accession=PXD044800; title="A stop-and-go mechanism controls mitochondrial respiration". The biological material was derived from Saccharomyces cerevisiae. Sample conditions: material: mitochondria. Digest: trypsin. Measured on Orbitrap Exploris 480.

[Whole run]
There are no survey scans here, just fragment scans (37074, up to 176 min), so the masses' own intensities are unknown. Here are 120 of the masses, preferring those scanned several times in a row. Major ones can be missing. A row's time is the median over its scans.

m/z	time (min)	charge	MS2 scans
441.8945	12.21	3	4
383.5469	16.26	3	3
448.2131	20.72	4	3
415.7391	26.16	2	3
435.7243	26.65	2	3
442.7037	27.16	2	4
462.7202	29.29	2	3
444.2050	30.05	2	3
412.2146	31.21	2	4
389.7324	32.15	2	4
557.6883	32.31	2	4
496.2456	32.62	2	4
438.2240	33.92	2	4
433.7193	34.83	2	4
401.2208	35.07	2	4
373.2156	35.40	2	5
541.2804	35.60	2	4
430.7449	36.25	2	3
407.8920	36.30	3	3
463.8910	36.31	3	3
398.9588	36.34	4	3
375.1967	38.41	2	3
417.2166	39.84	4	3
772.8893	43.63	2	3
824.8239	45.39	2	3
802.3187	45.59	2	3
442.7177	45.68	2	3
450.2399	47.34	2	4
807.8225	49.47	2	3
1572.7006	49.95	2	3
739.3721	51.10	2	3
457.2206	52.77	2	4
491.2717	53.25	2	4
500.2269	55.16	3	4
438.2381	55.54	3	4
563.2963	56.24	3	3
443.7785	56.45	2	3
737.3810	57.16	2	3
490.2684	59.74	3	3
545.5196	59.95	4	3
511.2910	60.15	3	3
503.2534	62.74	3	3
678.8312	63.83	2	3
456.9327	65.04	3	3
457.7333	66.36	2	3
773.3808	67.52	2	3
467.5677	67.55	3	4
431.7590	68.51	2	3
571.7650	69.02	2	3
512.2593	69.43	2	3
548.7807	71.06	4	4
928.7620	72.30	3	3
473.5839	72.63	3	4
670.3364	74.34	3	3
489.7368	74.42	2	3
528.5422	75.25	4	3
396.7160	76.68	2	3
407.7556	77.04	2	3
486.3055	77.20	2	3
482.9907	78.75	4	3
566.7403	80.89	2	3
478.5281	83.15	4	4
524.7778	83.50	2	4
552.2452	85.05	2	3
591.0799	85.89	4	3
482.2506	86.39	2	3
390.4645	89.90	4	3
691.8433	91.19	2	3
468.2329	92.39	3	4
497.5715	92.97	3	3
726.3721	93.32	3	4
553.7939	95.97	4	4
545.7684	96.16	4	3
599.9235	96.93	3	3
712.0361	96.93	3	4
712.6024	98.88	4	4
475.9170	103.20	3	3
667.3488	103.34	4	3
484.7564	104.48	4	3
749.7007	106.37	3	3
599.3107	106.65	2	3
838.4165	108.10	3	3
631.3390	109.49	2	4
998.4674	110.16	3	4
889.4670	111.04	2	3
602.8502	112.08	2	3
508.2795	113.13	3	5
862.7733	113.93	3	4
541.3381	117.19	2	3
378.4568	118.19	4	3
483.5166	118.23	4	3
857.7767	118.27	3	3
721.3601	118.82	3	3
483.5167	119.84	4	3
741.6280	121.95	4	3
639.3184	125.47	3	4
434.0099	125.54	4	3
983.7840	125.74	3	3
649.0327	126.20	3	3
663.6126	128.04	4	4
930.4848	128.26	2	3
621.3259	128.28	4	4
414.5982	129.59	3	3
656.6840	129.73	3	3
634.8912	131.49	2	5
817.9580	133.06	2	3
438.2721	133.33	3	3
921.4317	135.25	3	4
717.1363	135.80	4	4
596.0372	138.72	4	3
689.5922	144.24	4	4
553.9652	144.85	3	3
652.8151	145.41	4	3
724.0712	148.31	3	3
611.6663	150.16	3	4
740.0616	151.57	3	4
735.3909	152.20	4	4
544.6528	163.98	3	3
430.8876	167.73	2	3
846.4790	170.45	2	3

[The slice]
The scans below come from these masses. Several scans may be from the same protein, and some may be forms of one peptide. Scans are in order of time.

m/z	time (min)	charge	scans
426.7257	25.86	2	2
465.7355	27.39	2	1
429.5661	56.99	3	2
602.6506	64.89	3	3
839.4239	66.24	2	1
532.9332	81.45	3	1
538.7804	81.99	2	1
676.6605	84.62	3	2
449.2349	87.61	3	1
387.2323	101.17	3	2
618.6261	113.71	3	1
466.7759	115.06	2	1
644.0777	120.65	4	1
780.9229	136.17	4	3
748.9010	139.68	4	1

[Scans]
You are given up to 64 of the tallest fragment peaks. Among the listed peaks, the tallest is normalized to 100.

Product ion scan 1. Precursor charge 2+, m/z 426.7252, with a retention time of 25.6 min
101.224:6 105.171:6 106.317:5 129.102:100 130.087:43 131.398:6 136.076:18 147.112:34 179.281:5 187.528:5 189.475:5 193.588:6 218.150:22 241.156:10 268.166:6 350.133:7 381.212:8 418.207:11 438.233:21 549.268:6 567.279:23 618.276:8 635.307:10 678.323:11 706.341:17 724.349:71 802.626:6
Peptide: KETFEAK
Assignment confidence: 90%
From: Putative ATP-dependent RNA helicase ECM32 (ECM32, P32644)
Identified fragments: 147.112: y(1) | 218.150: y(2) | 724.349: y(6) | 635.307: b(5) | 706.341: b(6) | 129.102: y(1)-18 | 130.087: y(1)-17 | 618.276: b(5)-17 | 418.207: precursor-17^2

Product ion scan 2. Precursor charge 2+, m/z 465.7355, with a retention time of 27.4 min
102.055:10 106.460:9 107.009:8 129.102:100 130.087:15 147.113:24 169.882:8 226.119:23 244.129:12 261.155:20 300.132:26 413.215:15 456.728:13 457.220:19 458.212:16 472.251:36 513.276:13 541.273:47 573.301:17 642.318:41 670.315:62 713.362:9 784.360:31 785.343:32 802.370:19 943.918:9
Peptide: KSNN(deam)QPNK
Assignment confidence: 35%
Other contenders: KSN(deam)NQPNK, 5%; another sequence or form, 60%
Same sequence; the site is what is uncertain.
From: Putative ATP-dependent RNA helicase ECM32 (ECM32, P32644), if the peptide is right
Identified fragments for the first candidate: 147.113: y(1) | 261.155: y(2) | 802.370: y(7) | 670.315: b(6) | 784.360: b(7) | 129.102: y(1)-18 | 130.087: y(1)-17 | 244.129: y(2)-17 | 785.343: y(7)-17 | 642.318: a(6) | 456.728: precursor-18^2 | 457.220: precursor-17^2

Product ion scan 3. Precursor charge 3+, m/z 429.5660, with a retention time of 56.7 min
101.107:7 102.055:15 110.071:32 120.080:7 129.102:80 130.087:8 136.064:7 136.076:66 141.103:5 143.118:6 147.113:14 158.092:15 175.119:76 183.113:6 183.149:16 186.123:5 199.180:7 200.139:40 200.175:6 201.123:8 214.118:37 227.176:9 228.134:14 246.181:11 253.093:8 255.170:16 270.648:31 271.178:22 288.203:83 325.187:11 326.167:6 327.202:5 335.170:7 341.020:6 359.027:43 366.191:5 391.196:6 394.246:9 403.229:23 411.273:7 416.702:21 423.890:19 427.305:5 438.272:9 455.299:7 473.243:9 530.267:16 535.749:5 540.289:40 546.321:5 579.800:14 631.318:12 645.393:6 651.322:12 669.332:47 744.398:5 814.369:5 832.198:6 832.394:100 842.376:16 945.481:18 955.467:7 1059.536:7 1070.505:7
Peptide: KVNIYEHDLR
Assignment confidence: 99%
From: Protein MSS51, mitochondrial (MSS51, P32335)
Identified fragments: 175.119: y(1) | 288.203: y(2) | 403.229: y(3) | 540.289: y(4) | 270.648: y(4)^2 | 669.332: y(5) | 335.170: y(5)^2 | 832.394: y(6) | 416.702: y(6)^2 | 945.481: y(7) | 473.243: y(7)^2 | 1059.536: y(8) | 530.267: y(8)^2 | 579.800: y(9)^2 | 455.299: b(4) | 158.092: y(1)-17 | 271.178: y(2)-17 | 651.322: y(5)-18 | 326.167: y(5)-18^2 | 325.187: b(3)-17 | 438.272: b(4)-17 | 101.107: a(1) | 200.175: a(2) | 427.305: a(4) | 423.890: precursor-17^3 | 186.123: internal VN-28 | 200.139: internal NI-28 | 214.118: internal VN | 228.134: internal NI | 253.093: internal HD | 327.202: internal VNI | 391.196: internal NIY | 102.055: Imm-E | 110.071: Imm-H | 136.076: Imm-Y

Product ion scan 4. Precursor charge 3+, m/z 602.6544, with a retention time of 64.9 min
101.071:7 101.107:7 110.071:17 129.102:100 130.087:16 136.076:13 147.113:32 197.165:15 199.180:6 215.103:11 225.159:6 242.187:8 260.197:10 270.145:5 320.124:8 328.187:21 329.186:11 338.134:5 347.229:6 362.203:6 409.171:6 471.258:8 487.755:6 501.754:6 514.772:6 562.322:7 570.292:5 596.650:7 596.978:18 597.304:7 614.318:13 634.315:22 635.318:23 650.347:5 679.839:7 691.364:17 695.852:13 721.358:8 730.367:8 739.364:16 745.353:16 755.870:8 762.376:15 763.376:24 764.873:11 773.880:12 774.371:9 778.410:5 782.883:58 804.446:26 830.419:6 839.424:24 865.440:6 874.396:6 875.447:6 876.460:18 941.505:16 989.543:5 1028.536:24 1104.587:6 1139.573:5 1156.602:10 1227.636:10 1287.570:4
Peptide: KLSSYAQSHLENTSIK
Assignment confidence: 90%
From: Rotenone-insensitive NADH-ubiquinone oxidoreductase, mitochondrial (NDI1, P32340)
Identified fragments: 147.113: y(1) | 260.197: y(2) | 347.229: y(3) | 562.322: y(5) | 691.364: y(6) | 804.446: y(7) | 941.505: y(8) | 471.258: y(8)^2 | 1028.536: y(9) | 514.772: y(9)^2 | 1156.602: y(10) | 1227.636: y(11) | 614.318: y(11)^2 | 695.852: y(12)^2 | 739.364: y(13)^2 | 782.883: y(14)^2 | 839.424: y(15)^2 | 242.187: b(2) | 650.347: b(6) | 778.410: b(7) | 865.440: b(8) | 501.754: b(9)^2 | 679.839: b(12)^2 | 730.367: b(13)^2 | 773.880: b(14)^2 | 830.419: b(15)^2 | 129.102: y(1)-18 | 130.087: y(1)-17 | 1139.573: y(10)-17 | 570.292: y(10)-17^2 | 774.371: y(14)-17^2 | 225.159: b(2)-17 | 721.358: b(13)-18^2 | 764.873: b(14)-18^2 | 101.107: a(1) | 596.650: precursor-18^3 | 596.978: precursor-17^3 | 320.124: internal SSY-18 | 338.134: internal SSY | 409.171: internal SSYA | 101.071: Imm-Q | 110.071: Imm-H | 136.076: Imm-Y
Probable co-eluting peptide: VDLLQGSQAGSK, 2+, precursor 601.82. Ions: 215.103: b(2) | 328.187: b(3) | 362.203: y(4) | 634.315: y(7) | 762.376: y(8)

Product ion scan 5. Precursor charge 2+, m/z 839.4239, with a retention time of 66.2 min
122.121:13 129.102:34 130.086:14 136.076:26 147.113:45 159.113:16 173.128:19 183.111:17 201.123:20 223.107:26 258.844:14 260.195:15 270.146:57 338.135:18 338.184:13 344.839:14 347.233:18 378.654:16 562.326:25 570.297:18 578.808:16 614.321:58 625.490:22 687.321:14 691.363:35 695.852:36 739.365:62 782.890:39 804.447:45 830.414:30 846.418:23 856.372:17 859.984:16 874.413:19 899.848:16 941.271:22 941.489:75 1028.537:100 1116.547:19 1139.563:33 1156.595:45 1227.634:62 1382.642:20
Relative to scan 4, this peptide measures about 128.11 Da lighter. Shared peaks include scan 4's y(8), y(9), y(10), y(11), y(11)^2, y(12)^2, y(13)^2 and y(14)^2.
Peptide: LSSYAQSHLENTSIK
Assignment confidence: 99%
From: Rotenone-insensitive NADH-ubiquinone oxidoreductase, mitochondrial (NDI1, P32340)
Identified fragments: 147.113: y(1) | 260.195: y(2) | 347.233: y(3) | 562.326: y(5) | 691.363: y(6) | 804.447: y(7) | 941.489: y(8) | 1028.537: y(9) | 1156.595: y(10) | 578.808: y(10)^2 | 1227.634: y(11) | 614.321: y(11)^2 | 695.852: y(12)^2 | 739.365: y(13)^2 | 782.890: y(14)^2 | 201.123: b(2) | 874.413: b(8) | 1116.547: b(10) | 129.102: y(1)-18 | 130.086: y(1)-17 | 1139.563: y(10)-17 | 570.297: y(10)-17^2 | 183.111: b(2)-18 | 270.146: b(3)-18 | 173.128: a(2) | 830.414: precursor-18^2 | 338.135: internal SSY | 338.184: internal SHL | 136.076: Imm-Y

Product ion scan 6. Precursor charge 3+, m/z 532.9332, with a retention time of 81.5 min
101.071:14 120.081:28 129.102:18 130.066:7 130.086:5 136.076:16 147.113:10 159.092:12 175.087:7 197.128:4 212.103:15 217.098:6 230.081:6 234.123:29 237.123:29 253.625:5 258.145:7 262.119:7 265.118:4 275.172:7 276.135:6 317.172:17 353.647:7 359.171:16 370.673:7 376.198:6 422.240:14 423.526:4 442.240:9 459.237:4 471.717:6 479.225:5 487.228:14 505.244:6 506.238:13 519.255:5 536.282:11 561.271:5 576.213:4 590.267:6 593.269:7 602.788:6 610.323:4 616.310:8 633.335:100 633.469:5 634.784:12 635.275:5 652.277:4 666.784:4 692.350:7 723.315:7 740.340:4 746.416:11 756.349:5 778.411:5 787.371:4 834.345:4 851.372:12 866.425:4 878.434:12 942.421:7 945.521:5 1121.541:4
Peptide: NFDKM(ox)AQIPNFQK
Assignment confidence: 99%
From: Rotenone-insensitive NADH-ubiquinone oxidoreductase, mitochondrial (NDI1, P32340)
Identified fragments: 147.113: y(1) | 275.172: y(2) | 422.240: y(3) | 536.282: y(4) | 633.335: y(5) | 317.172: y(5)^2 | 746.416: y(6) | 945.521: y(8) | 262.119: b(2) | 505.244: b(4) | 652.277: b(5) | 723.315: b(6) | 851.372: b(7) | 129.102: y(1)-18 | 130.086: y(1)-17 | 258.145: y(2)-17 | 519.255: y(4)-17 | 616.310: y(5)-17 | 487.228: b(4)-18 | 353.647: b(6)-17^2 | 787.371: b(7)-64 | 834.345: b(7)-17 | 234.123: a(2) | 212.103: internal PN | 276.135: internal FQ | 359.171: internal PNF | 101.071: Imm-Q | 120.081: Imm-F

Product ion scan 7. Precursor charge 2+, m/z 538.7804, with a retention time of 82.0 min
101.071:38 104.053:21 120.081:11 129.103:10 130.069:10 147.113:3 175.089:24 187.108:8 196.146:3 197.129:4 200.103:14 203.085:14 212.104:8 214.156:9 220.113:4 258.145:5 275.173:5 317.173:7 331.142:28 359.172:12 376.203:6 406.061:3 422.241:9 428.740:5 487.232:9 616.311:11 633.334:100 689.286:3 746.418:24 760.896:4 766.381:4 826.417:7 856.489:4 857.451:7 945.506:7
Against scan 6, this peptide measures about 520.23 Da lighter. Recurring here: scan 6's y(1), y(2), y(3), y(5), y(5)^2, y(6) and y(8). Shifted by that mass: scan 6's b(6) to 203.085 (b(2) here), b(7) to 331.142 (b(3) here).
Peptide: MAQIPNFQK
Assignment confidence: 99%
From: Rotenone-insensitive NADH-ubiquinone oxidoreductase, mitochondrial (NDI1, P32340)
Identified fragments: 147.113: y(1) | 275.173: y(2) | 422.241: y(3) | 633.334: y(5) | 317.173: y(5)^2 | 746.418: y(6) | 945.506: y(8) | 203.085: b(2) | 331.142: b(3) | 129.103: y(1)-18 | 258.145: y(2)-17 | 616.311: y(5)-17 | 857.451: y(7)-17 | 175.089: a(2) | 200.103: internal AQ | 212.104: internal PN | 359.172: internal PNF | 487.232: internal PNFQ | 101.071: Imm-Q | 104.053: Imm-M | 120.081: Imm-F

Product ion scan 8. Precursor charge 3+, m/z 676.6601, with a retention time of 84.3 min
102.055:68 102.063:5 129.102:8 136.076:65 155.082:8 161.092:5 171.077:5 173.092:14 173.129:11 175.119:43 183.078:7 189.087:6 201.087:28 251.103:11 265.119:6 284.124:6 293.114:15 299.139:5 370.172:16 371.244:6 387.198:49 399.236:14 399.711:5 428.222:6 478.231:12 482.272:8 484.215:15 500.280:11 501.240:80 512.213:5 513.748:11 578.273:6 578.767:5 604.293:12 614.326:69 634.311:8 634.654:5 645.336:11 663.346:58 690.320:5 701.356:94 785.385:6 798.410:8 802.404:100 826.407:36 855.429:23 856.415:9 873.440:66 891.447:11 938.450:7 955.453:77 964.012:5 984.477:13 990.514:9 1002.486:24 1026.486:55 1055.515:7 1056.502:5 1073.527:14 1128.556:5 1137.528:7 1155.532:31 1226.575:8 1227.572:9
Peptide: KGNVTYYEAEATSINPDR
Assignment confidence: 99%
From: Rotenone-insensitive NADH-ubiquinone oxidoreductase, mitochondrial (NDI1, P32340)
Identified fragments: 175.119: y(1) | 387.198: y(3) | 501.240: y(4) | 614.326: y(5) | 701.356: y(6) | 802.404: y(7) | 873.440: y(8) | 1002.486: y(9) | 1073.527: y(10) | 399.236: b(4) | 500.280: b(5) | 663.346: b(6) | 826.407: b(7) | 955.453: b(8) | 478.231: b(8)^2 | 1026.486: b(9) | 513.748: b(9)^2 | 1155.532: b(10) | 578.273: b(10)^2 | 1226.575: b(11) | 370.172: y(3)-17 | 484.215: y(4)-17 | 785.385: y(7)-17 | 855.429: y(8)-18 | 856.415: y(8)-17 | 428.222: y(8)-18^2 | 984.477: y(9)-18 | 1055.515: y(10)-18 | 1056.502: y(10)-17 | 482.272: b(5)-18 | 645.336: b(6)-18 | 1137.528: b(10)-18 | 798.410: a(7) | 155.082: internal AT-18 | 161.092: internal TS-28 | 171.077: internal TS-18 | 173.092: internal AT | 183.078: internal EA-18 | 189.087: internal TS | 201.087: internal EA | 265.119: internal TY | 293.114: internal YE | 102.055: Imm-E | 136.076: Imm-Y | 1227.572: b(11) 13C

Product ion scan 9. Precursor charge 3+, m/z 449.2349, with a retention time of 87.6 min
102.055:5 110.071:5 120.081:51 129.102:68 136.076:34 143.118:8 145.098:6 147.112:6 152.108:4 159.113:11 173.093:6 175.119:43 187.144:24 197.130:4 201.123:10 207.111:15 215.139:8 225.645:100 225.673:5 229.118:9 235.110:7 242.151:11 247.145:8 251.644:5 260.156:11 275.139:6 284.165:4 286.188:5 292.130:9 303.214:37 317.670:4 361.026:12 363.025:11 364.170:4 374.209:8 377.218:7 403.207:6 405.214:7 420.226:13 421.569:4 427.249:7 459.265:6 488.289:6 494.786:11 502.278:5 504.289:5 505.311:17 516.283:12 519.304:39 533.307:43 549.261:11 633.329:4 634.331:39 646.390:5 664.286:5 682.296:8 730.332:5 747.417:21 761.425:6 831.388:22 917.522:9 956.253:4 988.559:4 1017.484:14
Peptide: unassigned

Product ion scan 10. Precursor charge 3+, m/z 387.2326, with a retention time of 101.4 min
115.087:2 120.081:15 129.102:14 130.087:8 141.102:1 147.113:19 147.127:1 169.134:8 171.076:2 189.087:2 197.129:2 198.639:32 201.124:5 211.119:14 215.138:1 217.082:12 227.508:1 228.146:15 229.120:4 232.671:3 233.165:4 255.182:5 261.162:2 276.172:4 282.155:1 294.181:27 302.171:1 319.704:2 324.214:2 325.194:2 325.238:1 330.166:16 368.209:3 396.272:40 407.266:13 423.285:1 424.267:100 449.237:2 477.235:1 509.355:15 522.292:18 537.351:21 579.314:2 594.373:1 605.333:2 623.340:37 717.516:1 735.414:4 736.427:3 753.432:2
Peptide: ARPVITDLFK
Assignment confidence: 99%
From: Rotenone-insensitive NADH-ubiquinone oxidoreductase, mitochondrial (NDI1, P32340)
Identified fragments: 147.113: y(1) | 294.181: y(2) | 407.266: y(3) | 522.292: y(4) | 623.340: y(5) | 736.427: y(6) | 228.146: b(2) | 424.267: b(4) | 537.351: b(5) | 319.704: b(6)^2 | 753.432: b(7) | 129.102: y(1)-18 | 130.087: y(1)-17 | 276.172: y(2)-18 | 605.333: y(5)-18 | 211.119: b(2)-17 | 735.414: b(7)-18 | 368.209: b(7)-18^2 | 396.272: a(4) | 509.355: a(5) | 169.134: internal PV-28 | 189.087: internal TD-28 | 197.129: internal PV | 201.124: internal DL-28 | 215.138: internal IT | 217.082: internal TD | 229.120: internal DL | 233.165: internal LF-28 | 261.162: internal LF | 330.166: internal ITD | 477.235: internal TDLF | 120.081: Imm-F

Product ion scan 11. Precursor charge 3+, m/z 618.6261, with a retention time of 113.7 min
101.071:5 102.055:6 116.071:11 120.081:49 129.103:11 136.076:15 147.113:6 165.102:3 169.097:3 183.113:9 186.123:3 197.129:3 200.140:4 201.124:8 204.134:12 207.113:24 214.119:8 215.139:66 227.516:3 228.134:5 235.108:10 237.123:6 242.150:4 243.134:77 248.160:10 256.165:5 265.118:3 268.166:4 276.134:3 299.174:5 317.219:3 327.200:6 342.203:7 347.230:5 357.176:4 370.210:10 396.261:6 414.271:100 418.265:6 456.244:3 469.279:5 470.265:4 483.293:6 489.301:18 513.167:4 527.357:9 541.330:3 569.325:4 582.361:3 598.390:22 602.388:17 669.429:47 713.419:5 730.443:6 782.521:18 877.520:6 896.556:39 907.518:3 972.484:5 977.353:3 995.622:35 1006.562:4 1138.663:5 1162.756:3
Peptide: SFYSM(ox)DTEFQLAAVTK
Assignment confidence: 99%
From: Protein MSS51, mitochondrial (MSS51, P32335)
Identified fragments: 147.113: y(1) | 248.160: y(2) | 347.230: y(3) | 418.265: y(4) | 489.301: y(5) | 602.388: y(6) | 730.443: y(7) | 877.520: y(8) | 1006.562: y(9) | 235.108: b(2) | 977.353: b(8) | 129.103: y(1)-18 | 116.071: y(2)-17^2 | 201.124: y(4)-17^2 | 713.419: y(7)-17 | 207.113: a(2) | 242.150: internal AAV | 256.165: internal LAA | 513.167: internal YSM(ox)D | 101.071: Imm-Q | 102.055: Imm-E | 120.081: Imm-F | 136.076: Imm-Y

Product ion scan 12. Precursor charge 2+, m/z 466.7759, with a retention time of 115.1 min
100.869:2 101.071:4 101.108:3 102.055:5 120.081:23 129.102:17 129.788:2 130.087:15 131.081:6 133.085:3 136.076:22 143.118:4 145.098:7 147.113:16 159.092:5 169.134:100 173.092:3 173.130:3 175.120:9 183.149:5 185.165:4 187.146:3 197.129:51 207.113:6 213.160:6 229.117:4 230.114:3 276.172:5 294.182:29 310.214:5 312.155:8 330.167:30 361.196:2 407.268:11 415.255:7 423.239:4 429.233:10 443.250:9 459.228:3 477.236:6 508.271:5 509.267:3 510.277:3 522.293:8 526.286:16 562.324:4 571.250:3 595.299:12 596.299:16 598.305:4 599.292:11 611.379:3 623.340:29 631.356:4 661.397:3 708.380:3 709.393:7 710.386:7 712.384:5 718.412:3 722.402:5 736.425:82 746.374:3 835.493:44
Against scan 10, the neutral mass is about 227.14 Da lighter. Recurring here: scan 10's y(1), y(2), y(3), y(4), y(5) and y(6). Moved by the same mass: that scan's b(4) to 197.129 (b(2) here), b(5) to 310.214 (b(3) here), b(7) to 526.286 (b(5) here).
Peptide: PVITDLFK
Assignment confidence: 99%
From: Rotenone-insensitive NADH-ubiquinone oxidoreductase, mitochondrial (NDI1, P32340)
Identified fragments: 147.113: y(1) | 294.182: y(2) | 407.268: y(3) | 522.293: y(4) | 623.340: y(5) | 736.425: y(6) | 835.493: y(7) | 197.129: b(2) | 310.214: b(3) | 526.286: b(5) | 129.102: y(1)-18 | 130.087: y(1)-17 | 276.172: y(2)-18 | 718.412: y(6)-18 | 169.134: a(2) | 185.165: internal VI-28 | 213.160: internal VI | 229.117: internal DL | 312.155: internal ITD-18 | 330.167: internal ITD | 429.233: internal VITD | 443.250: internal ITDL | 477.236: internal TDLF | 101.108: Imm-K | 120.081: Imm-F

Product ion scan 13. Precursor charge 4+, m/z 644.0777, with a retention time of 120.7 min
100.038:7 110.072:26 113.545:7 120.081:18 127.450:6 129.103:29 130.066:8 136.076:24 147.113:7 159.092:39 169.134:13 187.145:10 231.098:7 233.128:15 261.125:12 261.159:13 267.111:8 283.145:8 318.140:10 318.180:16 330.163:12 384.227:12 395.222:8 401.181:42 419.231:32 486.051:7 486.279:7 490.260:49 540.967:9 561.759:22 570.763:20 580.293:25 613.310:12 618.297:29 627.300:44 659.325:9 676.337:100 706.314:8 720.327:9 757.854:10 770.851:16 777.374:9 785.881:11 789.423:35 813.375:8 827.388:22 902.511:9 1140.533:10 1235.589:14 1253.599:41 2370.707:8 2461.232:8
Peptide: HEDGKITEETIPYGTLIWATGNK
Assignment confidence: 99%
From: Rotenone-insensitive NADH-ubiquinone oxidoreductase, mitochondrial (NDI1, P32340)
Identified fragments: 147.113: y(1) | 261.159: y(2) | 318.180: y(3) | 419.231: y(4) | 490.260: y(5) | 676.337: y(6) | 789.423: y(7) | 395.222: y(7)^2 | 902.511: y(8) | 267.111: b(2) | 1140.533: b(10) | 570.763: b(10)^2 | 1253.599: b(11) | 627.300: b(11)^2 | 785.881: b(14)^2 | 129.103: y(1)-18 | 659.325: y(6)-17 | 330.163: y(6)-17^2 | 561.759: b(10)-18^2 | 1235.589: b(11)-18 | 618.297: b(11)-18^2 | 777.374: b(14)-17^2 | 827.388: b(15)-18^2 | 231.098: internal TE | 233.128: internal PY-28 | 261.125: internal PY | 110.072: Imm-H | 136.076: Imm-Y | 159.092: Imm-W

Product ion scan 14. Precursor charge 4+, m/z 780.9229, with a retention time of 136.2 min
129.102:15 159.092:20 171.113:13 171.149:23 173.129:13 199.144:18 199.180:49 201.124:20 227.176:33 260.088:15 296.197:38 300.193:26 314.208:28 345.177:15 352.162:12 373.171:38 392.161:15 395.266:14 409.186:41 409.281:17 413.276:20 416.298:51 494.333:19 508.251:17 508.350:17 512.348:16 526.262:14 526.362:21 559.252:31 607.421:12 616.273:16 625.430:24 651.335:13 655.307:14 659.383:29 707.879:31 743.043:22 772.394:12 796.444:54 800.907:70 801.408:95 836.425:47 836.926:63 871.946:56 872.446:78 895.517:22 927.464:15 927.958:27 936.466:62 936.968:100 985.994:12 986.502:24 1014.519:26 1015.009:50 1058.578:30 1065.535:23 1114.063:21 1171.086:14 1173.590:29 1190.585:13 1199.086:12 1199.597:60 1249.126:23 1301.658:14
Peptide: LLSIVVVGGGPTGVEAAGELQDYVHQDLRK
Assignment confidence: 99%
From: Rotenone-insensitive NADH-ubiquinone oxidoreductase, mitochondrial (NDI1, P32340)
Identified fragments: 416.298: y(3) | 659.383: y(5) | 796.444: y(6) | 895.517: y(7) | 1058.578: y(8) | 1173.590: y(9) | 1301.658: y(10) | 651.335: y(10)^2 | 707.879: y(11)^2 | 772.394: y(12)^2 | 800.907: y(13)^2 | 836.425: y(14)^2 | 871.946: y(15)^2 | 936.466: y(16)^2 | 985.994: y(17)^2 | 1014.519: y(18)^2 | 1199.086: y(23)^2 | 227.176: b(2) | 314.208: b(3) | 526.362: b(5) | 625.430: b(6) | 129.102: y(1)-18 | 927.464: y(16)-18^2 | 927.958: y(16)-17^2 | 1190.585: y(23)-17^2 | 296.197: b(3)-18 | 409.281: b(4)-18 | 508.350: b(5)-18 | 607.421: b(6)-18 | 199.180: a(2) | 171.149: internal VV-28 | 173.129: internal LS-28 | 199.144: internal VV | 201.124: internal LS | 300.193: internal SIV | 413.276: internal LSIV | 801.408: y(13)^2 13C | 836.926: y(14)^2 13C | 872.446: y(15)^2 13C | 936.968: y(16)^2 13C | 986.502: y(17)^2 13C

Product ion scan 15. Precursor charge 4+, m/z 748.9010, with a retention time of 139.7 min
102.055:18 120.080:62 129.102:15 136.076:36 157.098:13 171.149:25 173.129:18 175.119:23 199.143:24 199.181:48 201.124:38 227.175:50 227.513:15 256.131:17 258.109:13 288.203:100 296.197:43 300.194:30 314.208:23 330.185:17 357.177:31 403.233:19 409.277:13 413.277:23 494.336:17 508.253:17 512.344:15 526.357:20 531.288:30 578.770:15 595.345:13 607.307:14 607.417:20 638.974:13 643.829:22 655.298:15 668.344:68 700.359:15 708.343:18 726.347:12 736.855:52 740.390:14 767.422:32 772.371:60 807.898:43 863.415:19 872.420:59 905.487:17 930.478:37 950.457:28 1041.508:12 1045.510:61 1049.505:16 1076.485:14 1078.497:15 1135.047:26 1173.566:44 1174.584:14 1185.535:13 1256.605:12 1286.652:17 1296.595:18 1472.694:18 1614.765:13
Relative to scan 14, this peptide measures about 128.09 Da lighter. Recurring here: that scan's b(2), b(3) and b(5). Shifted by that mass: scan 14's y(3) to 288.203 (y(2) here), y(5) to 531.288 (y(4) here), y(6) to 668.344 (y(5) here), y(7) to 767.422 (y(6) here), y(8) to 930.478 (y(7) here).
Peptide: LLSIVVVGGGPTGVEAAGELQDYVHQDLR
Assignment confidence: 99%
From: Rotenone-insensitive NADH-ubiquinone oxidoreductase, mitochondrial (NDI1, P32340)
Identified fragments: 175.119: y(1) | 288.203: y(2) | 403.233: y(3) | 531.288: y(4) | 668.344: y(5) | 767.422: y(6) | 930.478: y(7) | 1045.510: y(8) | 1173.566: y(9) | 1286.652: y(10) | 643.829: y(10)^2 | 708.343: y(11)^2 | 1472.694: y(12) | 736.855: y(12)^2 | 772.371: y(13)^2 | 1614.765: y(14) | 807.898: y(14)^2 | 872.420: y(15)^2 | 950.457: y(17)^2 | 1049.505: y(19)^2 | 1135.047: y(22)^2 | 227.175: b(2) | 314.208: b(3) | 526.357: b(5) | 578.770: y(9)-17^2 | 863.415: y(15)-18^2 | 296.197: b(3)-18 | 409.277: b(4)-18 | 607.417: b(6)-18 | 199.181: a(2) | 129.102: internal VG-28 | 157.098: internal VG | 171.149: internal VV-28 | 173.129: internal LS-28 | 199.143: internal VV | 201.124: internal LS | 256.131: internal GPT | 258.109: internal AGE | 300.194: internal SIV | 357.177: internal LQD | 413.277: internal LSIV | 102.055: Imm-E | 136.076: Imm-Y

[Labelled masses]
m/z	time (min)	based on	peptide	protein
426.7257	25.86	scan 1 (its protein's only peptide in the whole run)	KETFEAK	ECM32 (rests on one peptide)
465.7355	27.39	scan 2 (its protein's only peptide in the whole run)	KSNN(deam)QPNK (only a guess)	ECM32, if the peptide is right (rests on one peptide)
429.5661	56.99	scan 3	KVNIYEHDLR	MSS51
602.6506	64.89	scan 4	KLSSYAQSHLENTSIK	NDI1
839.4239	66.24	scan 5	LSSYAQSHLENTSIK	NDI1
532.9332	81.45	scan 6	NFDKM(ox)AQIPNFQK	NDI1
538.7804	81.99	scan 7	MAQIPNFQK	NDI1
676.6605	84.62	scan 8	KGNVTYYEAEATSINPDR	NDI1
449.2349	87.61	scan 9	unknown	-
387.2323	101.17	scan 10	ARPVITDLFK	NDI1
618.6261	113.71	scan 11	SFYSM(ox)DTEFQLAAVTK	MSS51
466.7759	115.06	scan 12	PVITDLFK	NDI1
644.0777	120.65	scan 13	HEDGKITEETIPYGTLIWATGNK	NDI1
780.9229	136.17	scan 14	LLSIVVVGGGPTGVEAAGELQDYVHQDLRK	NDI1
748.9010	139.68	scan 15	LLSIVVVGGGPTGVEAAGELQDYVHQDLR	NDI1

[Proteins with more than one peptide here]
- Scans 3 and 11: 2 peptides of Protein MSS51, mitochondrial (MSS51, P32335). These scans cover residues 127-136 and 169-184 of its 436 residues.
- Scans 4, 5, 6, 7, 8, 10, 12, 13, 14 and 15: 10 peptides of Rotenone-insensitive NADH-ubiquinone oxidoreductase, mitochondrial (NDI1, P32340). These scans cover residues 119-136, 228-257, 284-299, 320-352 and 406-418 of its 513 residues.